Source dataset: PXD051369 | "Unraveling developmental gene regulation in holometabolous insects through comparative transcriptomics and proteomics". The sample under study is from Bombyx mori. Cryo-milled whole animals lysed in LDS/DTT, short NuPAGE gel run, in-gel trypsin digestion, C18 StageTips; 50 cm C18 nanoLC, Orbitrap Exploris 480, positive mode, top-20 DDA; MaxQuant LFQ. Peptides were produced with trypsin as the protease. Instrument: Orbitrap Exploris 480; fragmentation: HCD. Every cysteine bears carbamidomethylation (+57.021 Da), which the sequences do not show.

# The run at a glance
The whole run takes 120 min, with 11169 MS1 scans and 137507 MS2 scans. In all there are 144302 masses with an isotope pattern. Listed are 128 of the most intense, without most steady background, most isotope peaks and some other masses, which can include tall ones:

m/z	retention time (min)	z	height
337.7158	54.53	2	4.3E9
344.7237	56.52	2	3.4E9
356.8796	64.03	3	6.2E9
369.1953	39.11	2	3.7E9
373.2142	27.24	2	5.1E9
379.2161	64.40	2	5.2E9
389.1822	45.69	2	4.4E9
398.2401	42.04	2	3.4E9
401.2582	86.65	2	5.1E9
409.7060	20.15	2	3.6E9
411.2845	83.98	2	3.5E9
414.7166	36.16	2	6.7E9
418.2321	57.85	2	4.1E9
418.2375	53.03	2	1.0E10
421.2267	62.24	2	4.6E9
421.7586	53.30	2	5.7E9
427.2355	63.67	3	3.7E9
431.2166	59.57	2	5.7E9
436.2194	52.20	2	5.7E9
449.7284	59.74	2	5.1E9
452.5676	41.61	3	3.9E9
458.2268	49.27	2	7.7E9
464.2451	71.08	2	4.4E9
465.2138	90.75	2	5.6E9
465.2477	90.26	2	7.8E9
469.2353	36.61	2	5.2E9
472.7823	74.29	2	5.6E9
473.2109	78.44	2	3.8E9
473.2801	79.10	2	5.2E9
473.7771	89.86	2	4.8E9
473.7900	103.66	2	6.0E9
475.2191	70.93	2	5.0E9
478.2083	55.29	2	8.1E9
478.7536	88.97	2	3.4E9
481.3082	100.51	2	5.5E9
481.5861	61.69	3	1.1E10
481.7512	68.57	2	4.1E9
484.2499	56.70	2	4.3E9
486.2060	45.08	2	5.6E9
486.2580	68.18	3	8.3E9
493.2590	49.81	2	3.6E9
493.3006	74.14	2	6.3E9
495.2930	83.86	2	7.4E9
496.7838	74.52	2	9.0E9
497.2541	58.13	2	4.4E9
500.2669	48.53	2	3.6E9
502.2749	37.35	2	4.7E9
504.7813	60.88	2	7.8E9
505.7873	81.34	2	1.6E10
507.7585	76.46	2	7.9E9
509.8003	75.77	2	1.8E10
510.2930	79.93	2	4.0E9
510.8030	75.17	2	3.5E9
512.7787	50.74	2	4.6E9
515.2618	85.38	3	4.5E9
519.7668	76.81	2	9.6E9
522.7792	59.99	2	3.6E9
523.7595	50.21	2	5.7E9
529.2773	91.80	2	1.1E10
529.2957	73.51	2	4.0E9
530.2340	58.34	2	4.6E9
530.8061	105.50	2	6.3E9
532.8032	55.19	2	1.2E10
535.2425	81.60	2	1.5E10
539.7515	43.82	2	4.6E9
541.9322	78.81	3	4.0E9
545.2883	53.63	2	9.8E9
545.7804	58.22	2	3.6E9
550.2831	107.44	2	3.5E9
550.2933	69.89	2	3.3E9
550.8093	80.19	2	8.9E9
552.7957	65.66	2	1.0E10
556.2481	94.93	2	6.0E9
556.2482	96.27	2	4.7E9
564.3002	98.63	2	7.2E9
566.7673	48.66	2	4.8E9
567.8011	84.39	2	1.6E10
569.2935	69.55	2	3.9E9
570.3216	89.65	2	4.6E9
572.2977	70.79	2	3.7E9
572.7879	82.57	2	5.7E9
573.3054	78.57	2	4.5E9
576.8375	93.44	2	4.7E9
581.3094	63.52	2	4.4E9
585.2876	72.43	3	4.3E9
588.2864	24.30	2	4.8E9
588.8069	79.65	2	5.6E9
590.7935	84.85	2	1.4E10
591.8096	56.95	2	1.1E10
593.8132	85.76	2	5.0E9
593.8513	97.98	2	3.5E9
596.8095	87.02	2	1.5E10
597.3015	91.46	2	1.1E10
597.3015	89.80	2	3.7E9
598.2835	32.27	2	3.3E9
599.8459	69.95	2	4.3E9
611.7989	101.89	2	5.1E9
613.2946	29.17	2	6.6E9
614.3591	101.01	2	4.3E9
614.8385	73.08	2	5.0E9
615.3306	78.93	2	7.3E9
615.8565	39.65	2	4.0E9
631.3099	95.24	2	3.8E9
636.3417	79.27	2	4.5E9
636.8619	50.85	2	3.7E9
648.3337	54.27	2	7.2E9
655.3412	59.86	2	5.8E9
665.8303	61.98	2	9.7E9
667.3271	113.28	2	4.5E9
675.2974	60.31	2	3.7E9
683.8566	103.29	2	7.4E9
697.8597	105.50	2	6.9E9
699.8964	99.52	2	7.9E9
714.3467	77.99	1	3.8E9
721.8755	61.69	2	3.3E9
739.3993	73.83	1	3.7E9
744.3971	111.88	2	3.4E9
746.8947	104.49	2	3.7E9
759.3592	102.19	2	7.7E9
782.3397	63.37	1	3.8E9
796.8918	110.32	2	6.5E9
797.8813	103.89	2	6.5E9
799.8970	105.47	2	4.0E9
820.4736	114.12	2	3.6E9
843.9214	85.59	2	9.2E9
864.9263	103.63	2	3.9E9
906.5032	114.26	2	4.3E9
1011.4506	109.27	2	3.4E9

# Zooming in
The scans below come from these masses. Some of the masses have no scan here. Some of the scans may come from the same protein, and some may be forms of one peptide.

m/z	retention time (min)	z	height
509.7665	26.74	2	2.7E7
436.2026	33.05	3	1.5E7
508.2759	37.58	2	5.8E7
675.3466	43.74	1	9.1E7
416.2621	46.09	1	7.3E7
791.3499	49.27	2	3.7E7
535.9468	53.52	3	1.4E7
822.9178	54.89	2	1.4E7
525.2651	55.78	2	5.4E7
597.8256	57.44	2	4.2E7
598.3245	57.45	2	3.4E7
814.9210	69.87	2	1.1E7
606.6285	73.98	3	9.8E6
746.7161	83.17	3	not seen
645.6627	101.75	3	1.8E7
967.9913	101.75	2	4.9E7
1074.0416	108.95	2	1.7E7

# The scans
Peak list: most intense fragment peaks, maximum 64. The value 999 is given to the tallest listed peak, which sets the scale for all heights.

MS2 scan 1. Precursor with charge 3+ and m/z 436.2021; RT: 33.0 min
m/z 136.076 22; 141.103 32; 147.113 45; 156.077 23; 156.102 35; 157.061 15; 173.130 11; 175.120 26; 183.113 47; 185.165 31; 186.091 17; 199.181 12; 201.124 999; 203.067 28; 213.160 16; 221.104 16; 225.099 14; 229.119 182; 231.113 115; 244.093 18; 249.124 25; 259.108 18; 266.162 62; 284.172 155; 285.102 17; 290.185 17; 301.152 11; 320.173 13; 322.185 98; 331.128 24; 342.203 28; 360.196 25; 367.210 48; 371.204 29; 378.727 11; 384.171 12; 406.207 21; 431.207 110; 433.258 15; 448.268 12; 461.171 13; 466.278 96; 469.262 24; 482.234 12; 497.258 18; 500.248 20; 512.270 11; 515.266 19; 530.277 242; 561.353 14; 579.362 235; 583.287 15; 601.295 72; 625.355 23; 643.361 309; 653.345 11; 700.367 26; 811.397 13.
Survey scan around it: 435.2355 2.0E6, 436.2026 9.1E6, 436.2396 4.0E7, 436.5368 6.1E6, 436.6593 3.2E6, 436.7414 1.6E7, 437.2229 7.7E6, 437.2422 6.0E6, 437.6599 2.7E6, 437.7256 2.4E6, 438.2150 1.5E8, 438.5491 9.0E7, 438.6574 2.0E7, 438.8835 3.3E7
Peptide call: EFSDQVTESHK
Confidence in the match: probable
Protein: Laminin subunit gamma-1 (A0A8R2ALQ3)
Peak assignments:
  147.113 y1
  249.124 a2
  259.108 b2-18
  266.162 y2-18
  284.172 y2
  301.152 y5^2
  371.204 y3
  461.171 b4-18
  482.234 y4-18
  500.248 y4
  583.287 y5-18
  601.295 y5
  700.367 y6
  811.397 y7-17

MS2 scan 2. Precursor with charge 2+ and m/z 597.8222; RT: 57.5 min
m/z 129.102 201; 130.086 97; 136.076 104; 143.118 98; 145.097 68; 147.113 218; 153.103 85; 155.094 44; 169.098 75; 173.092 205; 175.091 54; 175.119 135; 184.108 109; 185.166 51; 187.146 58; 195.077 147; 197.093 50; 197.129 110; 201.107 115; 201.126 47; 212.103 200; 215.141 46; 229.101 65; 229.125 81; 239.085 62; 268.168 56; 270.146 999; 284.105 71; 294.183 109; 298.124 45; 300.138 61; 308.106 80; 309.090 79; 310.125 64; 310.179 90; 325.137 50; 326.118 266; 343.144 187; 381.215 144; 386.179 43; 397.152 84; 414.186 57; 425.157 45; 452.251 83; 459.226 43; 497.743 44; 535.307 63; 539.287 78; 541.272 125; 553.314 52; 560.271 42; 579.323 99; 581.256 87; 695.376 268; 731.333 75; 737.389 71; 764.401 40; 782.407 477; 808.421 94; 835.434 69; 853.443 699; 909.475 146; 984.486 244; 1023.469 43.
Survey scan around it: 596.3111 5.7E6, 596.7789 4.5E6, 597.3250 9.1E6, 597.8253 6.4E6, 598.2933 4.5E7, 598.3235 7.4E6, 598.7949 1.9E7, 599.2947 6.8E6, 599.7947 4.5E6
Peptide call: ATLTAANEIYK
Confidence in the match: probable
Protein: Laminin subunit gamma-1 (A0A8R2ALQ3)
Peak assignments:
  129.102 y1-18
  130.086 y1-17
  136.076 imm(Y)
  145.097 a2
  147.113 y1
  173.092 b2
  268.168 b3-18
  310.179 y2
  737.389 y6
  808.421 y7
  909.475 y8
Probably co-isolated: NPMASVGSASFK [z=2] - b2 212.103, y2 294.183, b3 343.144, y3 381.215, b4 414.186, y4 452.251, y5 539.287, y7 695.376, y8 782.407, y9 853.443, y10 984.486

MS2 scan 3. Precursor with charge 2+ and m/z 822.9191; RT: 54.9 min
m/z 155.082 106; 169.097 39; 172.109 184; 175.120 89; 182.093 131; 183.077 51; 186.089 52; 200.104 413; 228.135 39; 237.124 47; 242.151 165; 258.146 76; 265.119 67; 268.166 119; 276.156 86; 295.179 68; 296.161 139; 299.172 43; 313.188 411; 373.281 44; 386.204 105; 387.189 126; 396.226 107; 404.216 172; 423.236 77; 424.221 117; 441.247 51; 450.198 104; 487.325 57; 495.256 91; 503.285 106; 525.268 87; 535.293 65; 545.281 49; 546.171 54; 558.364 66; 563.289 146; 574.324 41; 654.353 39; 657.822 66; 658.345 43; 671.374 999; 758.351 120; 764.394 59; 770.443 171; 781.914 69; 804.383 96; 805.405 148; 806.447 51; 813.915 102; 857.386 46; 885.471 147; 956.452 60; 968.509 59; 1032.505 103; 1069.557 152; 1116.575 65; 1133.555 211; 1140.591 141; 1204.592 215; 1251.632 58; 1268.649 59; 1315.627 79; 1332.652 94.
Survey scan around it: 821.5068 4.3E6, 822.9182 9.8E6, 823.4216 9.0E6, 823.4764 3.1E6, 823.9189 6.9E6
Peptide call: QAIQATM[Oxidation]DVPAVQEK
Confidence in the match: secure
Protein: Laminin subunit gamma-1 (A0A8R2ALQ3)
Peak assignments:
  169.097 internal PA
  172.109 a2
  182.093 b2-18
  183.077 b2-17
  200.104 b2
  228.135 internal VQ
  242.151 internal IQ
  258.146 y2-18
  268.166 internal VPA
  276.156 y2
  295.179 b3-18
  296.161 b3-17
  299.172 internal AVQ
  313.188 b3
  386.204 y3-18
  387.189 y3-17
  396.226 internal PAVQ
  404.216 y3
  423.236 b4-18
  424.221 b4-17
  441.247 b4
  495.256 b5-17
  503.285 y4
  525.268 internal PAVQE
  574.324 y5
  654.353 y6-17
  657.822 y12-18^2
  671.374 y6
  770.443 y7
  813.915 precursor-18^2
  857.386 b8-18
  885.471 y8
  956.452 b9-18
  968.509 y9-64
  1032.505 y9
  1069.557 y10-64
  1133.555 y10
  1140.591 y11-64
  1204.592 y11
  1268.649 y12-64
  1315.627 y12-17
  1332.652 y12

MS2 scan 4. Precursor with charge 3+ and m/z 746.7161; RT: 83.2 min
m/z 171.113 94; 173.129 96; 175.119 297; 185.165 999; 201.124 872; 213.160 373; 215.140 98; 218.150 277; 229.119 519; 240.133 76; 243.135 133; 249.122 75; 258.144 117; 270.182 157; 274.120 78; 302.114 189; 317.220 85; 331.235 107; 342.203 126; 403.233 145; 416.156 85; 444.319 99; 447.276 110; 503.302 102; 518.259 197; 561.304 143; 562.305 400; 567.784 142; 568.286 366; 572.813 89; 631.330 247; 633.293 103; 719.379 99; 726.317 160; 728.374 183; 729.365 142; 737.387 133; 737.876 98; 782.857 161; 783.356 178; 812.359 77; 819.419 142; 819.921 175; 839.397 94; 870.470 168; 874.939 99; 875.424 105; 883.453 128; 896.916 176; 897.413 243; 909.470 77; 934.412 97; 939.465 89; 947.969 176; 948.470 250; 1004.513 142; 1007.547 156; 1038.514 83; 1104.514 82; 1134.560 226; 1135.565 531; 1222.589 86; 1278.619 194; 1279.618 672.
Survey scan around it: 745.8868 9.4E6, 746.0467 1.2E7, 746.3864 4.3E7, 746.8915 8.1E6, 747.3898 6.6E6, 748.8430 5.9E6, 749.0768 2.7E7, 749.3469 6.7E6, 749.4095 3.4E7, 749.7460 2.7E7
Peptide call: DLLEQGHDRQEELNDLLAK isolated at M+2
Confidence in the match: probable
Protein: Laminin subunit gamma-1 (A0A8R2ALQ3)
Peak assignments:
  201.124 a2
  218.150 y2
  229.119 b2
  331.235 y3
  342.203 b3
  444.319 y4
  819.419 y14^2
  819.921 y14^2 M+1
  839.397 b14^2
  874.939 y15-17^2
  883.453 y15^2
  896.916 b15^2
  897.413 b15^2 M+1
  947.969 y16^2
  948.470 y16^2 M+1
  1004.513 y17^2

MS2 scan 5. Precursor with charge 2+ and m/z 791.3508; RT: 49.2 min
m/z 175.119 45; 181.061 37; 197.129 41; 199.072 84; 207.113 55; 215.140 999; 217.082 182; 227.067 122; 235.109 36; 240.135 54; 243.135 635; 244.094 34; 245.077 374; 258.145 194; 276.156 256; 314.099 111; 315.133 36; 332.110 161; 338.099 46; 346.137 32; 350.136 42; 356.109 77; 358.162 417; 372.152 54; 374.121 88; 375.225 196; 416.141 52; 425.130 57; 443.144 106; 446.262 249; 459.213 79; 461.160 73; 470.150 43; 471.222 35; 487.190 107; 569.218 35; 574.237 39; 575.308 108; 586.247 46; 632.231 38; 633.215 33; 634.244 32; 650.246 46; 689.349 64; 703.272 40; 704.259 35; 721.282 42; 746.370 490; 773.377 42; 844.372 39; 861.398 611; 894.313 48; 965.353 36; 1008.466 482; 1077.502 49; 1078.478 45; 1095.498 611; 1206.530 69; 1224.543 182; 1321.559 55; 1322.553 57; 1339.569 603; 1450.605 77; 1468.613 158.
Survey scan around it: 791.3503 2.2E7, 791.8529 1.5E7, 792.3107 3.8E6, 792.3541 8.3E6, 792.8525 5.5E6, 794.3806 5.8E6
Peptide call: IEDESFDGNEAVEK
Confidence in the match: secure
Protein: Laminin subunit gamma-1 (A0A8R2ALQ3)
Peak assignments:
  199.072 internal ES-18
  207.113 internal SF-28
  215.140 a2
  217.082 internal ES
  227.067 internal ED-18
  235.109 internal SF
  243.135 b2
  244.094 internal NE
  245.077 internal ED
  258.145 y2-18
  276.156 y2
  314.099 internal DES-18
  315.133 internal NEA
  332.110 internal DES
  350.136 internal SFD
  356.109 internal EDE-18
  358.162 b3
  372.152 internal GNEA
  374.121 internal EDE
  375.225 y3
  416.141 internal DGNE
  446.262 y4
  574.237 b5
  575.308 y5
  689.349 y6
  746.370 y7
  844.372 y8-17
  861.398 y8
  1008.466 y9
  1078.478 y10-17
  1095.498 y10
  1206.530 y11-18
  1224.543 y11
  1321.559 y12-18
  1322.553 y12-17
  1339.569 y12
  1450.605 y13-18
  1468.613 y13

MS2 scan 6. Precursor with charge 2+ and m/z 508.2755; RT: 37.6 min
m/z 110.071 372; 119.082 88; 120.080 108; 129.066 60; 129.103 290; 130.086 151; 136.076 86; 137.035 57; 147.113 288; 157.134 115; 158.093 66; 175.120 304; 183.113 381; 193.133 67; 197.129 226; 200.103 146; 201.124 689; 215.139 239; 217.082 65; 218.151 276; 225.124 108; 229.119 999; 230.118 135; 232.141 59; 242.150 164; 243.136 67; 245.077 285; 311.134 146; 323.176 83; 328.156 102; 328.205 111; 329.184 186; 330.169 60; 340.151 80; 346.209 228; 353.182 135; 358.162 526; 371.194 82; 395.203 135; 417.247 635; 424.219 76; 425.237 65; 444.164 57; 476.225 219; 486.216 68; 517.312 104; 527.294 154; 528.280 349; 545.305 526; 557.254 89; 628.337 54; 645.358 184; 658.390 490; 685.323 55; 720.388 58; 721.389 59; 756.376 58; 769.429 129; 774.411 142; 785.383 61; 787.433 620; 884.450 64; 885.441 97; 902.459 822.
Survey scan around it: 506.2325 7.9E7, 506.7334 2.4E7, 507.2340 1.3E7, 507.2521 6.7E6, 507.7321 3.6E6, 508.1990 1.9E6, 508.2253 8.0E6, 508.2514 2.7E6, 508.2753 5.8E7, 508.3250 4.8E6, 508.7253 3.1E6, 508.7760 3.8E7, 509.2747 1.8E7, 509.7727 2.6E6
Peptide call: LDELQAQAK
Confidence in the match: secure
Protein: Laminin subunit gamma-1 (A0A8R2ALQ3)
Peak assignments:
  129.103 y1-18
  130.086 y1-17
  147.113 y1
  200.103 internal QA
  201.124 a2
  215.139 internal EL-28
  217.082 internal DE-28
  218.151 y2
  225.124 internal EL-18
  229.119 b2
  242.150 internal LQ
  243.136 internal EL
  245.077 internal DE
  329.184 y3-17
  330.169 a3
  340.151 b3-18
  346.209 y3
  353.182 internal ELQ-18
  358.162 b3
  371.194 internal ELQ
  417.247 y4
  528.280 y5-17
  545.305 y5
  658.390 y6
  769.429 y7-18
  787.433 y7
  884.450 y8-18
  885.441 y8-17
  902.459 y8

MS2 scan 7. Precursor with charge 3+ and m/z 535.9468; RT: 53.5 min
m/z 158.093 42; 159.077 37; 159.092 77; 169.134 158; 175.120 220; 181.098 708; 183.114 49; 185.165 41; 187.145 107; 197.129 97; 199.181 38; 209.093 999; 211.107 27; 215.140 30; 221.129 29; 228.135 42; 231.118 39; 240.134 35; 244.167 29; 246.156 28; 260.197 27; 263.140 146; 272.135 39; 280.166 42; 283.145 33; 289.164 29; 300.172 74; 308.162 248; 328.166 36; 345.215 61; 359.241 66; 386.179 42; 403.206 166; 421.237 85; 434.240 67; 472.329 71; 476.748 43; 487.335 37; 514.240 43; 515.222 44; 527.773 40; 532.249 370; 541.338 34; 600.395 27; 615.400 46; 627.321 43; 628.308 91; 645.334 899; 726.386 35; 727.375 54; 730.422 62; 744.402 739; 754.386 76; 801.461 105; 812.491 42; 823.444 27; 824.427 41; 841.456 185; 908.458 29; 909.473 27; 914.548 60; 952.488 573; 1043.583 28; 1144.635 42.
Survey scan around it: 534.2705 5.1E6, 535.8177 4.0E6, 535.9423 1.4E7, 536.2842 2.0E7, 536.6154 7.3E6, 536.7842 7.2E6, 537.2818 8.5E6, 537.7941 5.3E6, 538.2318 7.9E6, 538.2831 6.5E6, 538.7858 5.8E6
Peptide call: LNSM[Oxidation]TELADQALKR
Confidence in the match: probable
Protein: Laminin subunit gamma-1 (A0A8R2ALQ3)
Peak assignments:
  158.093 y1-17
  175.120 y1
  211.107 b2-17
  228.135 b2
  487.335 y4
  615.400 y5
  730.422 y6
  801.461 y7
  914.548 y8
  1043.583 y9
  1144.635 y10

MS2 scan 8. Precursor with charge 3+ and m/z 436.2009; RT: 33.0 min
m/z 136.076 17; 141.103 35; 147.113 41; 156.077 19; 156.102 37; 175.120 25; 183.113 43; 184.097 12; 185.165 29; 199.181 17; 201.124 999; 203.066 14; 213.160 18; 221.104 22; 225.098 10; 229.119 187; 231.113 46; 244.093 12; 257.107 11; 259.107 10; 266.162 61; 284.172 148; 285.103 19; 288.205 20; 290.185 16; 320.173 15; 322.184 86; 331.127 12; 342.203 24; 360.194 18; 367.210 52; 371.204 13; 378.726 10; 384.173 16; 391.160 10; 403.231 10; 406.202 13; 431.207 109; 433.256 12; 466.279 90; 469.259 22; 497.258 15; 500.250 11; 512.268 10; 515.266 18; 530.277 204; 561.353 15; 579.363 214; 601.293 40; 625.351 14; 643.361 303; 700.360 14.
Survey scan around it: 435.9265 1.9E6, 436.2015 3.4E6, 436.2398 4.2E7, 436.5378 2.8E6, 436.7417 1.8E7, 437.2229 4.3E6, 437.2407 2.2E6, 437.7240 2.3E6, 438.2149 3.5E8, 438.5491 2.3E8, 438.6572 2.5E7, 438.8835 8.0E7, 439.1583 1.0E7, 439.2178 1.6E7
Same precursor as scan 1 and at about the same time. Shared peaks include scan 1's y1, y2, y3, y4, y5 and y6.
Peptide call: EFSDQVTESHK
Confidence in the match: probable
Protein: Laminin subunit gamma-1 (A0A8R2ALQ3)
Peak assignments:
  147.113 y1
  259.107 b2-18
  266.162 y2-18
  284.172 y2
  371.204 y3
  406.202 y7-17^2
  500.250 y4
  601.293 y5
  700.360 y6

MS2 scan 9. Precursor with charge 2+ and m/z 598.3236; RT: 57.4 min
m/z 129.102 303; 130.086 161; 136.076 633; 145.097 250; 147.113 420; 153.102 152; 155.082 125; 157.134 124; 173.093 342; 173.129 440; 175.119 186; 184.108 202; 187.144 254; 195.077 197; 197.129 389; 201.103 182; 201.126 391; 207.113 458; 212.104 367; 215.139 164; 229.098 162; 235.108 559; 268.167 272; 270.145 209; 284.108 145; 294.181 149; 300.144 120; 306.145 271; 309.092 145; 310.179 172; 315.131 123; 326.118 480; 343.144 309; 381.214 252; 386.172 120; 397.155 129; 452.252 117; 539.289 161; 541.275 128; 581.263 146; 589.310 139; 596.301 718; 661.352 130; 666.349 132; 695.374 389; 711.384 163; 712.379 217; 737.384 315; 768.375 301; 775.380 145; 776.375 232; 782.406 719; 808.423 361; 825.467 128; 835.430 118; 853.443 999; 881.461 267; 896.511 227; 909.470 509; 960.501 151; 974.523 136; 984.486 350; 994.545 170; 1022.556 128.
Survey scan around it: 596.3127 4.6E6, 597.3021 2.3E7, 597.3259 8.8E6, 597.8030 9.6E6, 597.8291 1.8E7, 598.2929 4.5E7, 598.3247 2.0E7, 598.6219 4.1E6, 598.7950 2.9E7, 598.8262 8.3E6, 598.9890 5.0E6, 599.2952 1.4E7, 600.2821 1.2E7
Peptide call: ATLTAANEIYK isolated at M+1
Confidence in the match: secure
Protein: Laminin subunit gamma-1 (A0A8R2ALQ3)
Peak assignments:
  129.102 y1-18
  130.086 y1-17
  136.076 imm(Y)
  145.097 a2
  147.113 y1
  155.082 b2-18
  173.093 b2
  268.167 b3-18
  310.179 y2
  315.131 internal ANE
  589.310 precursor-17^2
  666.349 y5
  737.384 y6
  808.423 y7
  909.470 y8
  1022.556 y9

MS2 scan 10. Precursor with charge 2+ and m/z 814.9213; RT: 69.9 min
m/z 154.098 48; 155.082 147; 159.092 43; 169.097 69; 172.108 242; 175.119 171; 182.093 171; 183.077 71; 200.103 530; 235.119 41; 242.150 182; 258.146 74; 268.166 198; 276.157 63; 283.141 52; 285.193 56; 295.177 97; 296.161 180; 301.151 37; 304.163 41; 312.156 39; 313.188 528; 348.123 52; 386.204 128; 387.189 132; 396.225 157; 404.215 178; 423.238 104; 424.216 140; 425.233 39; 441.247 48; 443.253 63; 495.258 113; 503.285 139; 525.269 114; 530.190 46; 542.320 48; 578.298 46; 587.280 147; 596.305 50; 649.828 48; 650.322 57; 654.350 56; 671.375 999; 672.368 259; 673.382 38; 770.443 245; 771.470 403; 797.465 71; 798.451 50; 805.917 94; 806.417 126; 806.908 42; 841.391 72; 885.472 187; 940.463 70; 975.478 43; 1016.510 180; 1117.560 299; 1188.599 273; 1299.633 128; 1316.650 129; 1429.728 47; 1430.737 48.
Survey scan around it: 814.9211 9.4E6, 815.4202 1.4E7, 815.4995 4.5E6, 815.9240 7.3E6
Against scan 3, this peptide measures about 16.00 Da lighter. Shared peaks include scan 3's b3, b4, y2, y3, y4, y6, y7 and y8. Moved by the same mass: that scan's y9 to 1016.510, y10 to 1117.560, y11 to 1188.599, y12 to 1316.650.
Peptide call: QAIQATMDVPAVQEK
Confidence in the match: secure
Protein: Laminin subunit gamma-1 (A0A8R2ALQ3)
Peak assignments:
  169.097 internal PA
  172.108 a2
  182.093 b2-18
  183.077 b2-17
  200.103 b2
  242.150 internal IQ
  258.146 y2-18
  268.166 internal VPA
  276.157 y2
  283.141 internal QAT-18
  285.193 a3
  295.177 b3-18
  296.161 b3-17
  301.151 internal QAT
  312.156 internal DVP
  313.188 b3
  348.123 internal TMD
  386.204 y3-18
  387.189 y3-17
  396.225 internal PAVQ
  404.215 y3
  423.238 b4-18
  441.247 b4
  495.258 b5-17
  503.285 y4
  525.269 internal PAVQE
  596.305 b6-17
  649.828 y12-18^2
  650.322 y12-17^2
  654.350 y6-17
  671.375 y6
  770.443 y7
  805.917 precursor-18^2
  806.417 precursor-17^2
  841.391 b8-18
  885.472 y8
  940.463 b9-18
  1016.510 y9
  1117.560 y10
  1188.599 y11
  1299.633 y12-17
  1316.650 y12
  1429.728 y13
  1430.737 y13 M+1

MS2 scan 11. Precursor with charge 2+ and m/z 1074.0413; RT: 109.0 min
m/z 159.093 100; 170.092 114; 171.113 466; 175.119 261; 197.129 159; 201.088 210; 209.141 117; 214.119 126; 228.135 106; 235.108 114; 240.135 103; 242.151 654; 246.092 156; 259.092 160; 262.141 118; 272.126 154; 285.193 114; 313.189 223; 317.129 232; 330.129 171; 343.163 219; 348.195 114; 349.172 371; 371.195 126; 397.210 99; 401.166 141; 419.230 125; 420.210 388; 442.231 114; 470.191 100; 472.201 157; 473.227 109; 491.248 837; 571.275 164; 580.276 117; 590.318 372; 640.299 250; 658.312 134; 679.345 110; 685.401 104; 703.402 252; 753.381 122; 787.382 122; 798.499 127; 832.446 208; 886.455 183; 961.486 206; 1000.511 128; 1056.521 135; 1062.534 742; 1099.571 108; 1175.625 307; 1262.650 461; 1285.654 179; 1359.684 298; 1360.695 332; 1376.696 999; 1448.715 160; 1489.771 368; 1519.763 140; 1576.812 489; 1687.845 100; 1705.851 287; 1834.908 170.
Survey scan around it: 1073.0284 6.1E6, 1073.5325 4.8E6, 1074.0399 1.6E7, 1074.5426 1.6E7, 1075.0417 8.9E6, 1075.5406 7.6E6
Peptide call: VAAAEESINSITEELVAASDK
Confidence in the match: secure
Protein: Laminin subunit gamma-1 (A0A8R2ALQ3)
Peak assignments:
  171.113 b2
  201.088 internal AE
  214.119 internal AAA
  228.135 internal IN
  242.151 b3
  259.092 internal EE
  262.141 y2
  272.126 internal AAE
  285.193 a4
  313.189 b4
  330.129 internal AEE
  343.163 internal AAAE
  349.172 y3
  401.166 internal AAEE
  420.210 y4
  442.231 b5
  473.227 internal ITEE
  491.248 y5
  571.275 b6
  590.318 y6
  640.299 b7-18
  658.312 b7
  703.402 y7
  753.381 b8-18
  832.446 y8
  961.486 y9
  1062.534 y10
  1175.625 y11
  1262.650 y12
  1359.684 y13-17
  1360.695 y13-17 M+1
  1376.696 y13
  1489.771 y14
  1576.812 y15
  1687.845 y16-18
  1705.851 y16
  1834.908 y17

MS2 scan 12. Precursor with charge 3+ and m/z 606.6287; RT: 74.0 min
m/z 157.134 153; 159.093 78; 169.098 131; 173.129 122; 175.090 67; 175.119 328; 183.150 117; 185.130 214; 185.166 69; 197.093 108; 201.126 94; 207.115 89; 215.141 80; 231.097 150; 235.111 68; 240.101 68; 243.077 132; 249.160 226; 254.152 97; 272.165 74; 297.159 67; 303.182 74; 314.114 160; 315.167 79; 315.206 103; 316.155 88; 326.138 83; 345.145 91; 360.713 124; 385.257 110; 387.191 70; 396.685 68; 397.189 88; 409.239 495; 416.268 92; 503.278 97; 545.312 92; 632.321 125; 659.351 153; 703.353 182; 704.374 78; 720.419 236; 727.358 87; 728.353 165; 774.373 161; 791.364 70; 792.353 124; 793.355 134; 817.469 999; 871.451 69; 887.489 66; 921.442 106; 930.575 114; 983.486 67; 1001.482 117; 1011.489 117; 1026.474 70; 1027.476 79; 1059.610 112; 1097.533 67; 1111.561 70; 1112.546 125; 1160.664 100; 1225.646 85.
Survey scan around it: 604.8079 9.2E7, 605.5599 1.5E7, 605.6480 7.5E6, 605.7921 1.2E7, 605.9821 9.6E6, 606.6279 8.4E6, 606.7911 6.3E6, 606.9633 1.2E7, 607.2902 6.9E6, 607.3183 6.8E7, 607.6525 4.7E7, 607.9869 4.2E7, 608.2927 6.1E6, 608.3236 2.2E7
Peptide call: APTVVENADFDNELQR
Confidence in the match: secure
Protein: Laminin subunit gamma-1 (A0A8R2ALQ3)
Peak assignments:
  169.098 b2
  175.119 y1
  303.182 y2
  416.268 y3
  545.312 y4
  659.351 y5
  774.373 y6
  921.442 y7
  1026.474 b10-18
  1027.476 b10-17

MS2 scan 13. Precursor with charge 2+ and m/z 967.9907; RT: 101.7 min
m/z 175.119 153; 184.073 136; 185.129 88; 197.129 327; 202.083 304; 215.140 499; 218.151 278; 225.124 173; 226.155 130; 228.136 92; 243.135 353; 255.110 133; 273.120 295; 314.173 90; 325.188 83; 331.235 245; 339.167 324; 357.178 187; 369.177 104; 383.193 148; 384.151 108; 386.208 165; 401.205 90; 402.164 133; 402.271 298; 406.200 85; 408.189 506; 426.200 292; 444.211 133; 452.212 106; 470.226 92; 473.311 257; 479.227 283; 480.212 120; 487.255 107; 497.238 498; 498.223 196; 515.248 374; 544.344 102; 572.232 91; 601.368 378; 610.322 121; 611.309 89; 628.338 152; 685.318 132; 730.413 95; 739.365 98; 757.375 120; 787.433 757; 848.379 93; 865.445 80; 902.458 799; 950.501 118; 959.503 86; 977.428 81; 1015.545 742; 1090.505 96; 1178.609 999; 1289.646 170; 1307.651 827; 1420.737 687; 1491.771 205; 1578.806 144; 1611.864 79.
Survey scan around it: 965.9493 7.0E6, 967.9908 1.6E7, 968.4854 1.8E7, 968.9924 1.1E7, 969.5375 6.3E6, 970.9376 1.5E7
Peptide call: EINSALEYLDGEGAAALAK
Confidence in the match: secure
Protein: Laminin subunit gamma-1 (A0A8R2ALQ3)
Peak assignments:
  184.073 internal NS-18
  185.129 internal AL
  202.083 internal NS
  215.140 a2
  218.151 y2
  225.124 b2-18
  228.136 internal IN
  243.135 b2
  255.110 internal NSA-18
  273.120 internal NSA
  314.173 internal ALE
  331.235 y3
  339.167 b3-18
  357.178 b3
  386.208 internal INSA
  401.205 internal SALE
  402.271 y4
  406.200 internal LEY
  426.200 b4-18
  444.211 b4
  473.311 y5
  487.255 a5
  497.238 b5-18
  498.223 b5-17
  515.248 b5
  544.344 y6
  601.368 y7
  610.322 b6-18
  611.309 b6-17
  628.338 b6
  730.413 y8
  739.365 b7-18
  757.375 b7
  787.433 y9
  902.458 y10
  1015.545 y11
  1178.609 y12
  1289.646 y13-18
  1307.651 y13
  1420.737 y14
  1491.771 y15
  1578.806 y16

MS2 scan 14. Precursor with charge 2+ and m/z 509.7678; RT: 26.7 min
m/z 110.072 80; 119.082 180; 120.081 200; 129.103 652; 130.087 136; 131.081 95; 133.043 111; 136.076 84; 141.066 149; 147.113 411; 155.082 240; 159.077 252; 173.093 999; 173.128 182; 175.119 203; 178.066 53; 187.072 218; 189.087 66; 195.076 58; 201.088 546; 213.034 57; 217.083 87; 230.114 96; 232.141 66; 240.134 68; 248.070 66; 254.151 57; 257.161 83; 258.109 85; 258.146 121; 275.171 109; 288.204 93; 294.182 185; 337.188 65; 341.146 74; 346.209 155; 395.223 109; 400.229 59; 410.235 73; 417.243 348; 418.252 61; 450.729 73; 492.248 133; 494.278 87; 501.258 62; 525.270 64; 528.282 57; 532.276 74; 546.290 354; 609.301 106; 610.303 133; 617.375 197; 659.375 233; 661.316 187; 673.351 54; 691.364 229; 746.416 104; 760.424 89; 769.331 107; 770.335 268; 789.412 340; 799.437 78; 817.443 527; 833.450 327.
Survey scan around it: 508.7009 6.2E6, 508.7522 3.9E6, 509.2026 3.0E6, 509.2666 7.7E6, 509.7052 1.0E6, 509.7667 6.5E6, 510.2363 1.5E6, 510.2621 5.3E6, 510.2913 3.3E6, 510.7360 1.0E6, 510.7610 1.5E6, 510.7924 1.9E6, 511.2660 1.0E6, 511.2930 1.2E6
Peptide call: AEGTIEAAQK isolated at M+1
Confidence in the match: secure
Protein: Laminin subunit gamma-1 (A0A8R2ALQ3)
Peak assignments:
  129.103 y1-18
  130.087 y1-17
  131.081 internal GT-28
  141.066 internal GT-18
  147.113 y1
  159.077 internal GT
  173.093 a2
  187.072 internal EG
  201.088 b2
  230.114 a3
  257.161 y2-18
  258.109 b3
  258.146 y2-17
  275.171 y2
  341.146 b4-18
  346.209 y3
  417.243 y4
  528.282 y5-18
  546.290 y5
  659.375 y6
  760.424 y7
  799.437 y8-18
  817.443 y8

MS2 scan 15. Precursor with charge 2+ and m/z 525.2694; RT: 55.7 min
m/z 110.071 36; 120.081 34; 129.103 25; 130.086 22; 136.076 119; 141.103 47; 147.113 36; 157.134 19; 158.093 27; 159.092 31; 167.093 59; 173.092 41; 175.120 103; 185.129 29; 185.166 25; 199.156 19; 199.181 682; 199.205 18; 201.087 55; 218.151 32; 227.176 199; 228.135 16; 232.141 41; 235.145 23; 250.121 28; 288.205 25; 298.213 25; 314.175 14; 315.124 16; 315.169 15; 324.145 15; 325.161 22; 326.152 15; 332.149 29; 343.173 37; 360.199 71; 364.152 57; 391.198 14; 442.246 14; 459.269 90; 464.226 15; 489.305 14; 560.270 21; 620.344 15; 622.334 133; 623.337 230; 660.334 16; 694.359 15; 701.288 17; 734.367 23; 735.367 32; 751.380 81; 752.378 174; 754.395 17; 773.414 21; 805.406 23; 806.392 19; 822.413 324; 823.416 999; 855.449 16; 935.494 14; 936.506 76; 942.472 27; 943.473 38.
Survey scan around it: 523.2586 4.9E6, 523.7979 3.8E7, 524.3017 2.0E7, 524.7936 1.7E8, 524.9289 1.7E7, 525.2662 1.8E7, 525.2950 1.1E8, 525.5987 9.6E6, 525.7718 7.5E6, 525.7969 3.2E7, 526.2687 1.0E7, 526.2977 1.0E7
Peptide call: QSVDMSALAK
Confidence in the match: favoured
Could also be: QVSDMSALAK (outside chance)
These differ by one swap of neighbours.
Protein: Laminin subunit gamma-1 (A0A8R2ALQ3), if the peptide is right
Peak assignments, assuming the first:
  129.103 y1-18
  130.086 y1-17
  147.113 y1
  218.151 y2
  315.169 b3
  489.305 y5
  620.344 y6
  701.288 b7-18
  735.367 y7

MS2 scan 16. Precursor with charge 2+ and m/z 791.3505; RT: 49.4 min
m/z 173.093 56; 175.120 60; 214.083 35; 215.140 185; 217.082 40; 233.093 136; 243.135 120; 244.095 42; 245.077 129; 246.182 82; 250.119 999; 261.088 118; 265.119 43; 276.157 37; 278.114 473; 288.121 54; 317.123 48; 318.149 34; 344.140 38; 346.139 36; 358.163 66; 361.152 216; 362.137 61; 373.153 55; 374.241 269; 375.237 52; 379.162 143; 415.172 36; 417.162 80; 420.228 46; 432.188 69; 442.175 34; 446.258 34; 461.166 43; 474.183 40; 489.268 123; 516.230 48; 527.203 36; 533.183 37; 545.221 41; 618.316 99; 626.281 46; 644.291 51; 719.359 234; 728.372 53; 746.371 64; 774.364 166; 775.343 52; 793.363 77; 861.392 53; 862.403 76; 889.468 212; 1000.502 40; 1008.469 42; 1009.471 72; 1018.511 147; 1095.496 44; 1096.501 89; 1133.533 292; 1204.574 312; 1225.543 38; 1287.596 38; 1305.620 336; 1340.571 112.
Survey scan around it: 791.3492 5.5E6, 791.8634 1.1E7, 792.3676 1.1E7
The same precursor as scan 5 and at about the same time. Recurring here: that scan's b2, b3, y2, y4, y7, y8, y9 and y10.
Peptide call: IEDESFDGNEAVEK
Confidence in the match: probable
Protein: Laminin subunit gamma-1 (A0A8R2ALQ3)
Peak assignments:
  215.140 a2
  243.135 b2
  276.157 y2
  358.163 b3
  446.258 y4
  746.371 y7
  861.392 y8
  1008.469 y9
  1095.496 y10

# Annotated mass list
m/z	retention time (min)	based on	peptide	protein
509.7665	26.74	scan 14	AEGTIEAAQK isolated at M+1	Laminin subunit gamma-1 (A0A8R2ALQ3)
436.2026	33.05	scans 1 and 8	EFSDQVTESHK	Laminin subunit gamma-1 (A0A8R2ALQ3)
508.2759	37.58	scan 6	LDELQAQAK	Laminin subunit gamma-1 (A0A8R2ALQ3)
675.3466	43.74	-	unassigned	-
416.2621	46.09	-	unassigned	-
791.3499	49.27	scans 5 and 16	IEDESFDGNEAVEK	Laminin subunit gamma-1 (A0A8R2ALQ3)
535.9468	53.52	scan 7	LNSM[Oxidation]TELADQALKR	Laminin subunit gamma-1 (A0A8R2ALQ3)
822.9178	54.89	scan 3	QAIQATM[Oxidation]DVPAVQEK	Laminin subunit gamma-1 (A0A8R2ALQ3)
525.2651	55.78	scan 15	QSVDMSALAK (uncertain)	Laminin subunit gamma-1 (A0A8R2ALQ3), if the peptide is right
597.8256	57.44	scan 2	ATLTAANEIYK	Laminin subunit gamma-1 (A0A8R2ALQ3)
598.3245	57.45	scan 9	ATLTAANEIYK isolated at M+1	Laminin subunit gamma-1 (A0A8R2ALQ3)
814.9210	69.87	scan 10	QAIQATMDVPAVQEK	Laminin subunit gamma-1 (A0A8R2ALQ3)
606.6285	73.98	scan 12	APTVVENADFDNELQR	Laminin subunit gamma-1 (A0A8R2ALQ3)
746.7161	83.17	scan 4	DLLEQGHDRQEELNDLLAK isolated at M+2	Laminin subunit gamma-1 (A0A8R2ALQ3)
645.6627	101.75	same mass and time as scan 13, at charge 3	EINSALEYLDGEGAAALAK	Laminin subunit gamma-1 (A0A8R2ALQ3)
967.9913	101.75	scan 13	EINSALEYLDGEGAAALAK	Laminin subunit gamma-1 (A0A8R2ALQ3)
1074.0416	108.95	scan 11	VAAAEESINSITEELVAASDK	Laminin subunit gamma-1 (A0A8R2ALQ3)

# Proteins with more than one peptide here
- Scans 1, 2, 3, 4, 5, 6, 7, 8, 9, 10, 11, 12, 13, 14 and 16: 11 peptides of Laminin subunit gamma-1 (A0A8R2ALQ3). These scans cover residues 1065-1080, 1125-1138, 1146-1174, 1256-1269, 1338-1365, 1373-1383 and 1387-1433 of its 1635 residues. Scan 15 may belong here too.